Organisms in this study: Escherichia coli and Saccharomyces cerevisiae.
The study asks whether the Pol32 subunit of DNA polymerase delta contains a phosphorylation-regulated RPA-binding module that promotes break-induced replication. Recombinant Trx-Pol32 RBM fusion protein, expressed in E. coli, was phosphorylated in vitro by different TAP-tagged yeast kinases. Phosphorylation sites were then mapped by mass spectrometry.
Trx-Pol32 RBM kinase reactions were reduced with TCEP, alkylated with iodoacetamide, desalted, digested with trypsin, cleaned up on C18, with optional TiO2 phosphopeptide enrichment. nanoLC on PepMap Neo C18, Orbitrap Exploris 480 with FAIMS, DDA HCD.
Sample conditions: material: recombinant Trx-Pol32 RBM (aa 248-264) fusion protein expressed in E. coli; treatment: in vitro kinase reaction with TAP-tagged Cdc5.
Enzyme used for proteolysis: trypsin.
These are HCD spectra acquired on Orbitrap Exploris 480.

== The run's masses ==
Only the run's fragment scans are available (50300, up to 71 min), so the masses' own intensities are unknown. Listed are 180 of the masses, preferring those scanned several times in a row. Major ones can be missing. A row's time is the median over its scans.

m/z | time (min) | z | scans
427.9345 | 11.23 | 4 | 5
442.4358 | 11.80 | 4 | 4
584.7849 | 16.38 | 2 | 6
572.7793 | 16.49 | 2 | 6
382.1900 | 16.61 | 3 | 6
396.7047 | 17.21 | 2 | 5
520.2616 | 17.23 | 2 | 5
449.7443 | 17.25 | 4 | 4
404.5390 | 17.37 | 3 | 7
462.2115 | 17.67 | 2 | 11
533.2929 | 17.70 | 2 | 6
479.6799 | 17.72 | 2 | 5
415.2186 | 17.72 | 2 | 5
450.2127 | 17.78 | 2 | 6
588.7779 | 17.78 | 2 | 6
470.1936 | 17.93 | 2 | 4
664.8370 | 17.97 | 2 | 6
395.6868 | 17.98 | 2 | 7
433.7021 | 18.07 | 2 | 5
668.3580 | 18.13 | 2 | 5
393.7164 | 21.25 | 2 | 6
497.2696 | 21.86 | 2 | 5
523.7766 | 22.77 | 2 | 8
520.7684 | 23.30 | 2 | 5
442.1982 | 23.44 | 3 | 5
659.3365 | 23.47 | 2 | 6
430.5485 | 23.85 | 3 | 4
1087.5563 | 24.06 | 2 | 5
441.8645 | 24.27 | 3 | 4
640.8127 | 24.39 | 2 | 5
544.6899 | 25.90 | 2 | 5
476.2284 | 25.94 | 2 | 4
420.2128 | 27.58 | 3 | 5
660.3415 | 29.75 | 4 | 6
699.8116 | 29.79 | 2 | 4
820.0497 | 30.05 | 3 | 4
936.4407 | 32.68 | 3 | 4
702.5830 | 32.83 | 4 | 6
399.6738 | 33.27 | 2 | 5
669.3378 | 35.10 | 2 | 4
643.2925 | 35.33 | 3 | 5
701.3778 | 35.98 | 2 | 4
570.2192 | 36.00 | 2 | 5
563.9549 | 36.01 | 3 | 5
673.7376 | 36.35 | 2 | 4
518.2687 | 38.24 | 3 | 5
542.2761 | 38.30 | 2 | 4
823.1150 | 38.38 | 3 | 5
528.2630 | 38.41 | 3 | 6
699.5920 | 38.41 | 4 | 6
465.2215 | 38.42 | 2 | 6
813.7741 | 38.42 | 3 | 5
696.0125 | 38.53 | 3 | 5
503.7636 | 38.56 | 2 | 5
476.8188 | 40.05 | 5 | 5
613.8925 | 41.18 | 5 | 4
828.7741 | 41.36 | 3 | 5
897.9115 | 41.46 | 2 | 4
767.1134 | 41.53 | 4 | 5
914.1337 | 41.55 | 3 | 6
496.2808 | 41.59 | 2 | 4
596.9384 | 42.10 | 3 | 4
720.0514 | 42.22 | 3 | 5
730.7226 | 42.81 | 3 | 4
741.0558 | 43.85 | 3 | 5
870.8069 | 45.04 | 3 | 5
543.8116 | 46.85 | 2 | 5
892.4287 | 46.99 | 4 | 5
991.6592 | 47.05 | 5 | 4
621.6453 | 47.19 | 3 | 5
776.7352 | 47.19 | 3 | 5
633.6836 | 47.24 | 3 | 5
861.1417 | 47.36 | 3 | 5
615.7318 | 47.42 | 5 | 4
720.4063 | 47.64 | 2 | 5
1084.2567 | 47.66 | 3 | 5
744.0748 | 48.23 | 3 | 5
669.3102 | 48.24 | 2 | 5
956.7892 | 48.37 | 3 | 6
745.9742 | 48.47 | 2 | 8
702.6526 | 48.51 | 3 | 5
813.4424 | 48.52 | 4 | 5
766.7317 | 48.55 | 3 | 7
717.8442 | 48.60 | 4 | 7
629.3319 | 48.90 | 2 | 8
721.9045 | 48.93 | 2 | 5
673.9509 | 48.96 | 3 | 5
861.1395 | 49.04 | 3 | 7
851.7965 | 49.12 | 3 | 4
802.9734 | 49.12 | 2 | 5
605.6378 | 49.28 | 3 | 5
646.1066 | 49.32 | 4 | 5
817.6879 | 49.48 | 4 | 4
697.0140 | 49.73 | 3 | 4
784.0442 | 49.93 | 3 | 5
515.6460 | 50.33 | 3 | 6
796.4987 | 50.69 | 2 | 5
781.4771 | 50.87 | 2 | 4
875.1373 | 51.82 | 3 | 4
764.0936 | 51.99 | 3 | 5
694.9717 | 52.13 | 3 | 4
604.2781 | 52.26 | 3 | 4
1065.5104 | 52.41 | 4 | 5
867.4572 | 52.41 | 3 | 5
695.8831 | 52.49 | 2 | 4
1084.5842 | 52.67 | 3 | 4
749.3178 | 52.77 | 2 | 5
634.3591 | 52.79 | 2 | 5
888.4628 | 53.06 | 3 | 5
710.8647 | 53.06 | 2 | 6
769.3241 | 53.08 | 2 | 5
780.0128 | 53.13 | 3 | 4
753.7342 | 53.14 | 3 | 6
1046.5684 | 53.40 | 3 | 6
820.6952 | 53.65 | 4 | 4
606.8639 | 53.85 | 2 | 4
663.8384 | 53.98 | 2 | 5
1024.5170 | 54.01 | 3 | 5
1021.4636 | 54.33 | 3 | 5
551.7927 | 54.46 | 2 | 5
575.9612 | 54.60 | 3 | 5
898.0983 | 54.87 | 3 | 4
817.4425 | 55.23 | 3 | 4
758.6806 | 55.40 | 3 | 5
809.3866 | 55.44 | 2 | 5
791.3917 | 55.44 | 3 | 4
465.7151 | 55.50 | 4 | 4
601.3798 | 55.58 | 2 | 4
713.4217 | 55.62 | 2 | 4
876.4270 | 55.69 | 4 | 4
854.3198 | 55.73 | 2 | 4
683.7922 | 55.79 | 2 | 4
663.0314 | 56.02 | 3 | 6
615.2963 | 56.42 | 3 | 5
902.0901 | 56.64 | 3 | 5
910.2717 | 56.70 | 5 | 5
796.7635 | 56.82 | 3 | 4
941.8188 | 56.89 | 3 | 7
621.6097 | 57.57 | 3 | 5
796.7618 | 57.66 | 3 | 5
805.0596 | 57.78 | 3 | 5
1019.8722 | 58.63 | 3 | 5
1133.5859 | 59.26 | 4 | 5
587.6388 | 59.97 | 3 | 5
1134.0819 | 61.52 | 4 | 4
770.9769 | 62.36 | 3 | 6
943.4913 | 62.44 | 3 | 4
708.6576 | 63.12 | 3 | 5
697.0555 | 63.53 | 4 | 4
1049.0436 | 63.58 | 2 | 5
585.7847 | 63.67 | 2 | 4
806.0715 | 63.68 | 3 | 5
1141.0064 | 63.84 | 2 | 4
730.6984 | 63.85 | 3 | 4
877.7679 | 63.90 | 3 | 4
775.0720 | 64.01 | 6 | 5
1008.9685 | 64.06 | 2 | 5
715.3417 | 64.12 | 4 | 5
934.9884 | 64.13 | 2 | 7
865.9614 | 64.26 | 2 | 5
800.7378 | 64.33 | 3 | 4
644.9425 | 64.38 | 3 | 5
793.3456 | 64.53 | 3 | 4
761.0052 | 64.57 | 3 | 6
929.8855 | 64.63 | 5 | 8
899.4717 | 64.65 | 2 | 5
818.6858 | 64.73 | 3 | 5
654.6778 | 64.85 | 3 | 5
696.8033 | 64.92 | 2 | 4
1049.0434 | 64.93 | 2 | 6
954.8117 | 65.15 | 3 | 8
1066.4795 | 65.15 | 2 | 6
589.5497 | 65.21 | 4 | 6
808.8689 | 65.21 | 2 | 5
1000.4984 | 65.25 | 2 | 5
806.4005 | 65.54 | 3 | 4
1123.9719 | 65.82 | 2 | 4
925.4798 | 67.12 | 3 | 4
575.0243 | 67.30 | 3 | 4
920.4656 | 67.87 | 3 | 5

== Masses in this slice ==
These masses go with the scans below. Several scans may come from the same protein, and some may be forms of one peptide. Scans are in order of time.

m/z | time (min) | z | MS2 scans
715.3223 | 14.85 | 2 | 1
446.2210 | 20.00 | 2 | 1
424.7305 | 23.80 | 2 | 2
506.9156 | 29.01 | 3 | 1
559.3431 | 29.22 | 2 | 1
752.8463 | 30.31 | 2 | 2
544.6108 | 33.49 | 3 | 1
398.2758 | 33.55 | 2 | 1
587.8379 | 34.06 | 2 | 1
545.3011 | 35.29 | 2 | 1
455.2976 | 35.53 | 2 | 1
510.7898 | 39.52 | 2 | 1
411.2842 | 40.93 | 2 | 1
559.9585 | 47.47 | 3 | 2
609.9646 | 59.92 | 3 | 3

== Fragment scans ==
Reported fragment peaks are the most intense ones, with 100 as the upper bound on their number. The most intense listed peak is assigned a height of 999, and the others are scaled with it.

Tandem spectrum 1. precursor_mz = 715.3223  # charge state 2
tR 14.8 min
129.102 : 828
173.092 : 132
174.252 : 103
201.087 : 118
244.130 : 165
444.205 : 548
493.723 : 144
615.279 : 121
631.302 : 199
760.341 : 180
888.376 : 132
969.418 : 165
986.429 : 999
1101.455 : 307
What each peak is: 631.302 = y6, 760.341 = y7 +E, 986.429 = y9 +PE, 493.723 = y9^2, 1101.455 = y10 +D, 615.279 = y11^2 +K, 201.087 = b2 +AE, 444.205 = b4 +KD, 969.418 = y9-NH3, 173.092 = a2, 244.130 = internal KD
Likeliest peptide: AEKDPEEGGMRPN [very likely]

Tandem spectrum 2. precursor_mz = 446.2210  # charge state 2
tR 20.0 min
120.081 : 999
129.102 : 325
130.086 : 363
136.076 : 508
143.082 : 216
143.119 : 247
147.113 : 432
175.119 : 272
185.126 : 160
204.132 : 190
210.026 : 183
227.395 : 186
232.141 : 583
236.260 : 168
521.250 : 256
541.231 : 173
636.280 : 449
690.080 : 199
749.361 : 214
What each peak is: 175.119 = y1 +R, 521.250 = y4 +NMT, 636.280 = y5 +D, 749.361 = y6 +L, 143.082 = b2 +AA
Likeliest peptide: AALDNMTR [very likely]

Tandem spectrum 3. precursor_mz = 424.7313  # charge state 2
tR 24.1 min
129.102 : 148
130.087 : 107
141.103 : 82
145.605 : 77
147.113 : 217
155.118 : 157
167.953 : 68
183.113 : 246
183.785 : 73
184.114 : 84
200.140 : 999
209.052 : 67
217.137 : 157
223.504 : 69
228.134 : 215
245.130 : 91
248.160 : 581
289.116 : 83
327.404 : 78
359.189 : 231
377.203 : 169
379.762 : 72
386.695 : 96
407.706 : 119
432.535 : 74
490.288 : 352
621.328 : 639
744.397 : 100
What each peak is: 147.113 = y1 +K, 248.160 = y2 +T, 377.203 = y3 +E, 490.288 = y4 +L, 621.328 = y5 +M, 228.134 = b2 +NL, 129.102 = y1-H2O, 130.087 = y1-NH3, 359.189 = y3-H2O, 200.140 = a2, 217.137 = internal LM-CO, 245.130 = internal LM
Likeliest peptide: NLMLETK [near certain]

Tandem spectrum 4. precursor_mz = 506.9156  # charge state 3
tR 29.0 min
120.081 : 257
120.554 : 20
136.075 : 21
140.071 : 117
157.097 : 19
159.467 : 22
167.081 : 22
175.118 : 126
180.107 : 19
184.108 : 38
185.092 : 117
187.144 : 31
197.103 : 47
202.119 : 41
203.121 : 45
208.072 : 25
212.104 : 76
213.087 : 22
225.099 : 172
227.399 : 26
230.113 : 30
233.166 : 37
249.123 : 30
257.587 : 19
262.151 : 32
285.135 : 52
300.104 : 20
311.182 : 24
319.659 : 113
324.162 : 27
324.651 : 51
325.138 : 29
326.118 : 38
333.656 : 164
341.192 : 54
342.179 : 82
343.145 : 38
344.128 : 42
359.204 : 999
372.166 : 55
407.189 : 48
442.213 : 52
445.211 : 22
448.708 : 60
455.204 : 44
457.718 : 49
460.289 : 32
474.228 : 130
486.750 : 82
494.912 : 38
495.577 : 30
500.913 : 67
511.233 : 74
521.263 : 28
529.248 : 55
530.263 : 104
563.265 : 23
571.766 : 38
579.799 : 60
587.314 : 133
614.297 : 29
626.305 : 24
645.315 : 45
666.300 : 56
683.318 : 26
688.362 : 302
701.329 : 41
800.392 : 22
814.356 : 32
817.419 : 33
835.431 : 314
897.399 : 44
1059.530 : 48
What each peak is: 175.118 = y1 +R, 262.151 = y2 +S, 359.204 = y3 +P, 180.107 = y3^2, 474.228 = y4 +D, 587.314 = y5 +I, 688.362 = y6 +T, 835.431 = y7 +F, 486.750 = y8^2 +H, 1059.530 = y9 +S, 530.263 = y9^2, 579.799 = y10^2 +V, 645.315 = y11^2 +M, 230.113 = b2 +QT, 341.192 = y3-H2O, 342.179 = y3-NH3, 817.419 = y7-H2O, 521.263 = y9-H2O^2, 212.104 = b2-H2O, 213.087 = b2-NH3, 343.145 = b3-H2O, 344.128 = b3-NH3, 442.213 = b4-H2O, 529.248 = b5-H2O, 666.300 = b6-H2O, 333.656 = b6-H2O^2, 814.356 = b7-NH3, 407.189 = b7-H2O^2, 457.718 = b8-H2O^2, 571.766 = b10-H2O^2, 202.119 = a2, 500.913 = p-H2O^3, 157.097 = internal PS-CO, 167.081 = internal PS-H2O, 185.092 = internal PS, 197.103 = internal SH-CO, 225.099 = internal SH, 249.123 = internal FT, 285.135 = internal HF, 372.166 = internal SHF, 455.204 = internal MVSH, 120.081 = imm. F
Likeliest peptide: QTMVSHFTIDPSR [near certain]

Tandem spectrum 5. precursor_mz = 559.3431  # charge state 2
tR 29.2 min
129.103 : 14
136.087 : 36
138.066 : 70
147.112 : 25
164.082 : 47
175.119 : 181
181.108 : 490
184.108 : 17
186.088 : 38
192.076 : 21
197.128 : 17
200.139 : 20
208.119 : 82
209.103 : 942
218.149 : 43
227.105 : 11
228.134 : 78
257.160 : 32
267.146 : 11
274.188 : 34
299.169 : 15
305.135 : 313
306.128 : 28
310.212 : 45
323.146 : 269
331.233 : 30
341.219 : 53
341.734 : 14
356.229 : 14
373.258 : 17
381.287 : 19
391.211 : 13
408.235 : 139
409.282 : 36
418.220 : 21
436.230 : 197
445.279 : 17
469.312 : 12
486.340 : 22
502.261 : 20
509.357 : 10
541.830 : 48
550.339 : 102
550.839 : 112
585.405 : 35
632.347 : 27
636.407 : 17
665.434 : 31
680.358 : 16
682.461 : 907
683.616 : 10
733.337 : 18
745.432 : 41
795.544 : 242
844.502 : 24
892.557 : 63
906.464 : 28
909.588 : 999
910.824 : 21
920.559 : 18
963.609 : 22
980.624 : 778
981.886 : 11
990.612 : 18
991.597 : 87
What each peak is: 175.119 = y1 +R, 274.188 = y2 +V, 373.258 = y3 +V, 486.340 = y4 +L, 585.405 = y5 +V, 682.461 = y6 +P, 341.734 = y6^2, 795.544 = y7 +L, 909.588 = y8 +N, 980.624 = y9 +A, 209.103 = b2 +HA, 323.146 = b3 +N, 436.230 = b4 +L, 267.146 = b5^2 +P, 632.347 = b6 +V, 745.432 = b7 +L, 844.502 = b8 +V, 257.160 = y2-NH3, 356.229 = y3-NH3, 469.312 = y4-NH3, 665.434 = y6-NH3, 892.557 = y8-NH3, 305.135 = b3-H2O, 418.220 = b4-H2O, 181.108 = a2, 408.235 = a4, 550.339 = p-H2O^2, 186.088 = internal AN, 197.128 = internal PV, 200.139 = internal NL-CO, 228.134 = internal NL, 299.169 = internal ANL, 310.212 = internal LPV, 409.282 = internal PVLV, 550.839 = p-H2O^2 M+1
Likeliest peptide: HANLPVLVVR [near certain]

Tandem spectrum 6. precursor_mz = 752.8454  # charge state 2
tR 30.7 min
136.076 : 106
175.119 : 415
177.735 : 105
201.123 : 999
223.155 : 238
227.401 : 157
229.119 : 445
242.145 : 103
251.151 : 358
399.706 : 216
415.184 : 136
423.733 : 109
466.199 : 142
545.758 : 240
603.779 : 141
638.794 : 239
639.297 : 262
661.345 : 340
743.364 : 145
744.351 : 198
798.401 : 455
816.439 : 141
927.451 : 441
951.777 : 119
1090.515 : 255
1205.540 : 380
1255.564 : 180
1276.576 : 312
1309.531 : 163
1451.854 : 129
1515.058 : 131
What each peak is: 175.119 = y1 +R, 661.345 = y5, 798.401 = y6 +H, 399.706 = y6^2, 927.451 = y7 +E, 1090.515 = y8 +Y, 545.758 = y8^2, 1205.540 = y9 +D, 1276.576 = y10 +A, 638.794 = y10^2, 229.119 = b2 +DI, 415.184 = b4 +AD, 201.123 = a2, 136.076 = imm. Y, 639.297 = y10^2 M+1
Likeliest peptide: DIADYEHNQLMR [near certain]

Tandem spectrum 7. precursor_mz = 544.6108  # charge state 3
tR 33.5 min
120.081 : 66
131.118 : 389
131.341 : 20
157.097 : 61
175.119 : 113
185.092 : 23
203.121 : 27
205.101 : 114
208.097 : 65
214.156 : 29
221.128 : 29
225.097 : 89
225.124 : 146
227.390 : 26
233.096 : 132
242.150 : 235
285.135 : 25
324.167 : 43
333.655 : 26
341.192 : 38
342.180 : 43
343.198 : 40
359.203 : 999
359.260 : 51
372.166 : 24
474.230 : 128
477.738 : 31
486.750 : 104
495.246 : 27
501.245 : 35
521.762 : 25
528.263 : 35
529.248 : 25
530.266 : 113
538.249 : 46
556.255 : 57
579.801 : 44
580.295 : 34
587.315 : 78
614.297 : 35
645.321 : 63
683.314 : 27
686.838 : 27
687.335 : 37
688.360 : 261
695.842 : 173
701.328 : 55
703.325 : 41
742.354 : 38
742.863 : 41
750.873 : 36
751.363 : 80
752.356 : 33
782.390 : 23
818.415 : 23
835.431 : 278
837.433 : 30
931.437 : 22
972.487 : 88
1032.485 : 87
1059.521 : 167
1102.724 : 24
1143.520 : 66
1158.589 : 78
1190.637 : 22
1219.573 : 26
Relative to scan 4, this peptide measures about 113.09 Da heavier. Shared peaks include that scan's y3, y5, y6, y7, y8^2, y9, y9^2 and y11^2. Shifted by that mass: that scan's b2 to 343.198 (b3 here).
What each peak is: 175.119 = y1 +R, 359.203 = y3 +PS, 587.315 = y5 +ID, 688.360 = y6 +T, 835.431 = y7 +F, 972.487 = y8 +H, 486.750 = y8^2, 1059.521 = y9 +S, 530.266 = y9^2, 645.321 = y11^2 +MV, 695.842 = y12^2 +T, 242.150 = b2 +LQ, 343.198 = b3 +T, 474.230 = b4 +M, 1158.589 = b10, 579.801 = b10^2, 341.192 = y3-H2O, 342.180 = y3-NH3, 818.415 = y7-NH3, 477.738 = y8-H2O^2, 686.838 = y12-H2O^2, 687.335 = y12-NH3^2, 750.873 = y13-H2O^2, 751.363 = y13-NH3^2, 225.124 = b2-NH3, 214.156 = a2, 157.097 = internal PS-CO, 185.092 = internal PS, 205.101 = internal TM-CO, 225.097 = internal SH, 233.096 = internal TM, 285.135 = internal HF, 324.167 = internal VSH, 372.166 = internal SHF, 120.081 = imm. F
Likeliest peptide: LQTMVSHFTIDPSR [near certain]

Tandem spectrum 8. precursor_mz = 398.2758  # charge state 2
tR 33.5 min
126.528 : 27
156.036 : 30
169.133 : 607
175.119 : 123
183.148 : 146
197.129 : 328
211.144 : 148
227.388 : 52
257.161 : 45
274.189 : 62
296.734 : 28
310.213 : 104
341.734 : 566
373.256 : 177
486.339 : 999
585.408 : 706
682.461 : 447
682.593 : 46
Relative to scan 5, the neutral mass is about 322.13 Da lighter. The peaks in common include scan 5's y1, y2, y3, y4, y5, y6 and y6^2. Moved by the same mass: scan 5's b6 to 310.213 (b3 here).
What each peak is: 175.119 = y1 +R, 274.189 = y2 +V, 373.256 = y3 +V, 486.339 = y4 +L, 585.408 = y5 +V, 682.461 = y6 +P, 341.734 = y6^2, 211.144 = b2 +LP, 310.213 = b3 +V, 257.161 = y2-NH3, 183.148 = a2, 169.133 = internal PV-CO, 197.129 = internal PV
Likeliest peptide: LPVLVVR [near certain]

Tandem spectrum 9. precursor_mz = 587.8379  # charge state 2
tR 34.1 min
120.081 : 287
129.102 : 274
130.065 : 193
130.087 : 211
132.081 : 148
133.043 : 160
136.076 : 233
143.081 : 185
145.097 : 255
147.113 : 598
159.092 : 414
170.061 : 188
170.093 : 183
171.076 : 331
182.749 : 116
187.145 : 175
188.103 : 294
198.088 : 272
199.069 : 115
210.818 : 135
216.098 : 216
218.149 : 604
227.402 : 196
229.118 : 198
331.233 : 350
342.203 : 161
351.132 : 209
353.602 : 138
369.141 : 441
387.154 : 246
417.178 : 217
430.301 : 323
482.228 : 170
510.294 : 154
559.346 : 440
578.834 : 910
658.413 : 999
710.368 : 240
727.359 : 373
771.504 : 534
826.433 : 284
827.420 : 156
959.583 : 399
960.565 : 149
What each peak is: 147.113 = y1 +K, 218.149 = y2 +A, 331.233 = y3 +L, 430.301 = y4 +V, 559.346 = y5 +E, 658.413 = y6 +V, 771.504 = y7 +L, 959.583 = y9 +ST, 216.098 = b2 +QS, 129.102 = y1-H2O, 130.087 = y1-NH3, 198.088 = b2-H2O, 199.069 = b2-NH3, 387.154 = b4-NH3, 727.359 = b7-H2O, 826.433 = b8-H2O, 827.420 = b8-NH3, 188.103 = a2, 578.834 = p-H2O^2, 229.118 = internal VE, 342.203 = internal LVE
Likeliest peptide: QSSTLVEVLAK [near certain]

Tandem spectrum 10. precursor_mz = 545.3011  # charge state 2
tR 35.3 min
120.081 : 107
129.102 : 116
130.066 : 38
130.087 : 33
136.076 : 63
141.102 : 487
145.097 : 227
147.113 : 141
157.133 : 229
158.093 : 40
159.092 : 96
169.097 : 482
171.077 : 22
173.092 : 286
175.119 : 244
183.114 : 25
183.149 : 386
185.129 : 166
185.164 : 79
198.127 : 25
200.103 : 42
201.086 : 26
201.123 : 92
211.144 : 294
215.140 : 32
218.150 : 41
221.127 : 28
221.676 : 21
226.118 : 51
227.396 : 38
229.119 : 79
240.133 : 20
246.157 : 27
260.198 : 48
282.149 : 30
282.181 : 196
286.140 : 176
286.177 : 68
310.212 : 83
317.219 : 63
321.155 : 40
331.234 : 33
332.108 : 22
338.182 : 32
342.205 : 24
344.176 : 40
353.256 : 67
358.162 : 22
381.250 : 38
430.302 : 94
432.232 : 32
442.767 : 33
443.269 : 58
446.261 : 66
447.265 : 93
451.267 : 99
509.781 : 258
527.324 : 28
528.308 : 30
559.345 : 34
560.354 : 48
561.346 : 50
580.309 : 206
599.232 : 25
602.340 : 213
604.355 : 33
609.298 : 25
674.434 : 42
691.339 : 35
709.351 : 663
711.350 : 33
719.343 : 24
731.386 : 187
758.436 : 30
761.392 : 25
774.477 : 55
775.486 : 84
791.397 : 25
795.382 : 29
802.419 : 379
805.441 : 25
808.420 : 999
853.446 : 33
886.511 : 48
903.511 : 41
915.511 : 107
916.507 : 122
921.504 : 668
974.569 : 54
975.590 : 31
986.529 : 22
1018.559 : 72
What each peak is: 175.119 = y1 +R, 338.182 = y2 +Y, 451.267 = y3 +L, 580.309 = y4 +E, 709.351 = y5 +E, 808.420 = y6 +V, 921.504 = y7 +L, 1018.559 = y8 +P, 509.781 = y8^2, 169.097 = b2 +AP, 282.181 = b3 +L, 381.250 = b4 +V, 158.093 = y1-NH3, 321.155 = y2-NH3, 691.339 = y5-H2O, 791.397 = y6-NH3, 141.102 = a2, 353.256 = a4, 183.149 = internal PL-CO, 201.123 = internal VE-CO, 211.144 = internal PL, 229.119 = internal VE, 310.212 = internal PLV, 342.205 = internal LVE, 358.162 = internal VEE, 136.076 = imm. Y
Likeliest peptide: APLVEELYR [near certain]

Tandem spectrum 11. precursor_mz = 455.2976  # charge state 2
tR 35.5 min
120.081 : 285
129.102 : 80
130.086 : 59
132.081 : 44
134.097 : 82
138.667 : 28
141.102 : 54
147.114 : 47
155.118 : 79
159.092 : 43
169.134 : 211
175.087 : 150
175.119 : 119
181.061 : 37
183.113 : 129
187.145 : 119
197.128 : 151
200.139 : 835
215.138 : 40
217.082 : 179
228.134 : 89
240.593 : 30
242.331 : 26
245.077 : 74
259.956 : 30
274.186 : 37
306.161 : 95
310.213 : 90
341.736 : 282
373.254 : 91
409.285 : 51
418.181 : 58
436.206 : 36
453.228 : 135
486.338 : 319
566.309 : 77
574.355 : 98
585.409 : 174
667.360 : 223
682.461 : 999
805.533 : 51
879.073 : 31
Relative to scan 8, the neutral mass is about 114.04 Da heavier. Shared peaks include that scan's y1, y2, y3, y4, y5, y6 and y6^2.
What each peak is: 175.119 = y1 +R, 274.186 = y2 +V, 373.254 = y3 +V, 486.338 = y4 +L, 585.409 = y5 +V, 682.461 = y6 +P, 341.736 = y6^2, 228.134 = b2 +NL, 200.139 = a2, 169.134 = internal PV-CO, 197.128 = internal PV, 310.213 = internal LPV
Likeliest peptide: NLPVLVVR [near certain]

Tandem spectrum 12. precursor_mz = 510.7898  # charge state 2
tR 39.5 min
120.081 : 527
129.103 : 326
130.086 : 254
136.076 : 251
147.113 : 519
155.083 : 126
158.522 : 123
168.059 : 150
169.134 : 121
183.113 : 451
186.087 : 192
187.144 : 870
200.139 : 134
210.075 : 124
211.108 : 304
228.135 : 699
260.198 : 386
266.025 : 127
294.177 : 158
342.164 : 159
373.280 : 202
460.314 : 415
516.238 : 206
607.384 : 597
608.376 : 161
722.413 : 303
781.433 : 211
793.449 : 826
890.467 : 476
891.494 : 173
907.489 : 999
What each peak is: 147.113 = y1 +K, 260.198 = y2 +L, 373.280 = y3 +L, 460.314 = y4 +S, 607.384 = y5 +F, 722.413 = y6 +D, 793.449 = y7 +A, 907.489 = y8 +N, 228.135 = b2 +IN, 129.103 = y1-H2O, 130.086 = y1-NH3, 890.467 = y8-NH3, 211.108 = b2-NH3, 200.139 = a2, 186.087 = internal NA, 120.081 = imm. F
Likeliest peptide: INADFSLLK [near certain]

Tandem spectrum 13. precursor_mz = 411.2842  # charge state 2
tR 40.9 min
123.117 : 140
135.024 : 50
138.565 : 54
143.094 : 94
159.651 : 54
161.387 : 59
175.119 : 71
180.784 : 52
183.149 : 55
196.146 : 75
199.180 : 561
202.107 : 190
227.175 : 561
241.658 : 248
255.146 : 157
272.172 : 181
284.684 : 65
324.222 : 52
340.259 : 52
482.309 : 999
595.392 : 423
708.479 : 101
What each peak is: 175.119 = y1 +R, 272.172 = y2 +P, 482.309 = y4 +PI, 241.658 = y4^2, 595.392 = y5 +L, 708.479 = y6 +L, 227.175 = b2 +LL, 340.259 = b3 +L, 255.146 = y2-NH3, 199.180 = a2
Likeliest peptide: LLLPIPR [toss-up]; LLIPIPR [toss-up]
The I/L forms fit the peaks equally well.

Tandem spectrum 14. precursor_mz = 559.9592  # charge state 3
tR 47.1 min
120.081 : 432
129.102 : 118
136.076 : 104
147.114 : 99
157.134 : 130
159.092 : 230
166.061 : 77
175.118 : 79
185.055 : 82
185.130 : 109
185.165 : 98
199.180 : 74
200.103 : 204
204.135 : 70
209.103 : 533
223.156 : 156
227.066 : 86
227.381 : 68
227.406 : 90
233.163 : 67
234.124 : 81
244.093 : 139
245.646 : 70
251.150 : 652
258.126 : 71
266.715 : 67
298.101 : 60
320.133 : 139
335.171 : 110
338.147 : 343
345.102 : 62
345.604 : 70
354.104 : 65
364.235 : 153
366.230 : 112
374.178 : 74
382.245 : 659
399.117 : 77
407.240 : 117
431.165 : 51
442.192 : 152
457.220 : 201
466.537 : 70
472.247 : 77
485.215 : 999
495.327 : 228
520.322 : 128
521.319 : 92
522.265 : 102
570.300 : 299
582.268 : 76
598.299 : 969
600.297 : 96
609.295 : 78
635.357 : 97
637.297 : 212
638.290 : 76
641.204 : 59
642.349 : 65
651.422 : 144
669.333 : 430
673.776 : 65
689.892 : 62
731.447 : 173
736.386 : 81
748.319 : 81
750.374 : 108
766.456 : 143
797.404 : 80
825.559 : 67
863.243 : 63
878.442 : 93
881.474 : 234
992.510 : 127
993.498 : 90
What each peak is: 382.245 = y3 +HLL, 495.327 = y4 +I, 651.422 = y6 +GV, 881.474 = y8 +DD, 209.103 = b2 +HA, 338.147 = b3 +E, 485.215 = b4 +F, 598.299 = b5 +L, 669.333 = b6 +A, 335.171 = b6^2, 797.404 = b7 +Q, 364.235 = y3-H2O, 992.510 = y9-NH3, 320.133 = b3-H2O, 457.220 = a4, 570.300 = a5, 157.134 = internal LA-CO, 185.130 = internal LA, 200.103 = internal AQ, 223.156 = internal IH-CO, 244.093 = internal QD, 251.150 = internal IH, 407.240 = internal GVIH, 120.081 = imm. F
Likeliest peptide: HAEFLAQDDGVIHLL [near certain]

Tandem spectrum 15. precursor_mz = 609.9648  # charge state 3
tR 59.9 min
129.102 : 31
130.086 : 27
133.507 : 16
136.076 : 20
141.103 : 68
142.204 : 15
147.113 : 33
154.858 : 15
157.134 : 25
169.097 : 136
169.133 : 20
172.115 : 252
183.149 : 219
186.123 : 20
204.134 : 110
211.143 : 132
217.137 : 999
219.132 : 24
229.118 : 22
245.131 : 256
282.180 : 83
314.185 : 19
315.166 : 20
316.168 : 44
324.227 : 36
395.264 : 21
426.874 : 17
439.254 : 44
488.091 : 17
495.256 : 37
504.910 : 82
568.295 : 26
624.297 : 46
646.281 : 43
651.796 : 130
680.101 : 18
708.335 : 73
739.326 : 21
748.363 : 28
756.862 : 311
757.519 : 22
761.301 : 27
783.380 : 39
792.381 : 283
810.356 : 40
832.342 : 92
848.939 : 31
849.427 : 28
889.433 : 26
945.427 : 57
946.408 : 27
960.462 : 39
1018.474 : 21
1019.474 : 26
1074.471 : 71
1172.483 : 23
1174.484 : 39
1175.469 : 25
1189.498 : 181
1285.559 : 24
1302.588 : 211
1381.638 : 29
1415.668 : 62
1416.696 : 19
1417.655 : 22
What each peak is: -
Likeliest peptide: not identified

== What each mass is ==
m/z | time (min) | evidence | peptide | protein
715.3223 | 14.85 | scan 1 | AEKDPEEGGMRPN | topA
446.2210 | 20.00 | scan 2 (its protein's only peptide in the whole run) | AALDNMTR | folM (rests on one peptide)
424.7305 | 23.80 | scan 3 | NLMLETK | lpdA
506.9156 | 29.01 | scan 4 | QTMVSHFTIDPSR | uspG
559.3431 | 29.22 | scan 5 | HANLPVLVVR | uspG
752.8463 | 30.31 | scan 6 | DIADYEHNQLMR | ppc
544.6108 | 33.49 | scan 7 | LQTMVSHFTIDPSR | uspG
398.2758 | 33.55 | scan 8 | LPVLVVR | uspG
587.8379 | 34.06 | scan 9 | QSSTLVEVLAK | glpK
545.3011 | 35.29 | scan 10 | APLVEELYR | topA
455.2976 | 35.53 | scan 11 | NLPVLVVR | uspG
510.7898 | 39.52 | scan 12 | INADFSLLK | YDR341C
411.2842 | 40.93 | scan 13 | LLLPIPR (I or L uncertain) | YDR341C (or a close relative)
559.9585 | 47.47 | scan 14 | HAEFLAQDDGVIHLL | uspG
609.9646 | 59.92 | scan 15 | unknown | -

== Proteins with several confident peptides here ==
- Scans 1 and 10: 2 peptides of DNA topoisomerase 1 (topA, P06612). These scans cover residues 578-590 and 794-802 of its 865 residues.
- Scans 4, 5, 7, 8, 11 and 14: 6 peptides of Universal stress protein UP12 (uspG, P39177). These scans cover residues 23-37, 70-83 and 133-142 of its 142 residues.
- Scans 12 and 13: 2 peptides of Arginine--tRNA ligase, cytoplasmic (YDR341C, Q05506, Saccharomyces cerevisiae). These scans cover residues 69-75 and 512-520 of its 607 residues. 1 of the peptides could also come from a close relative.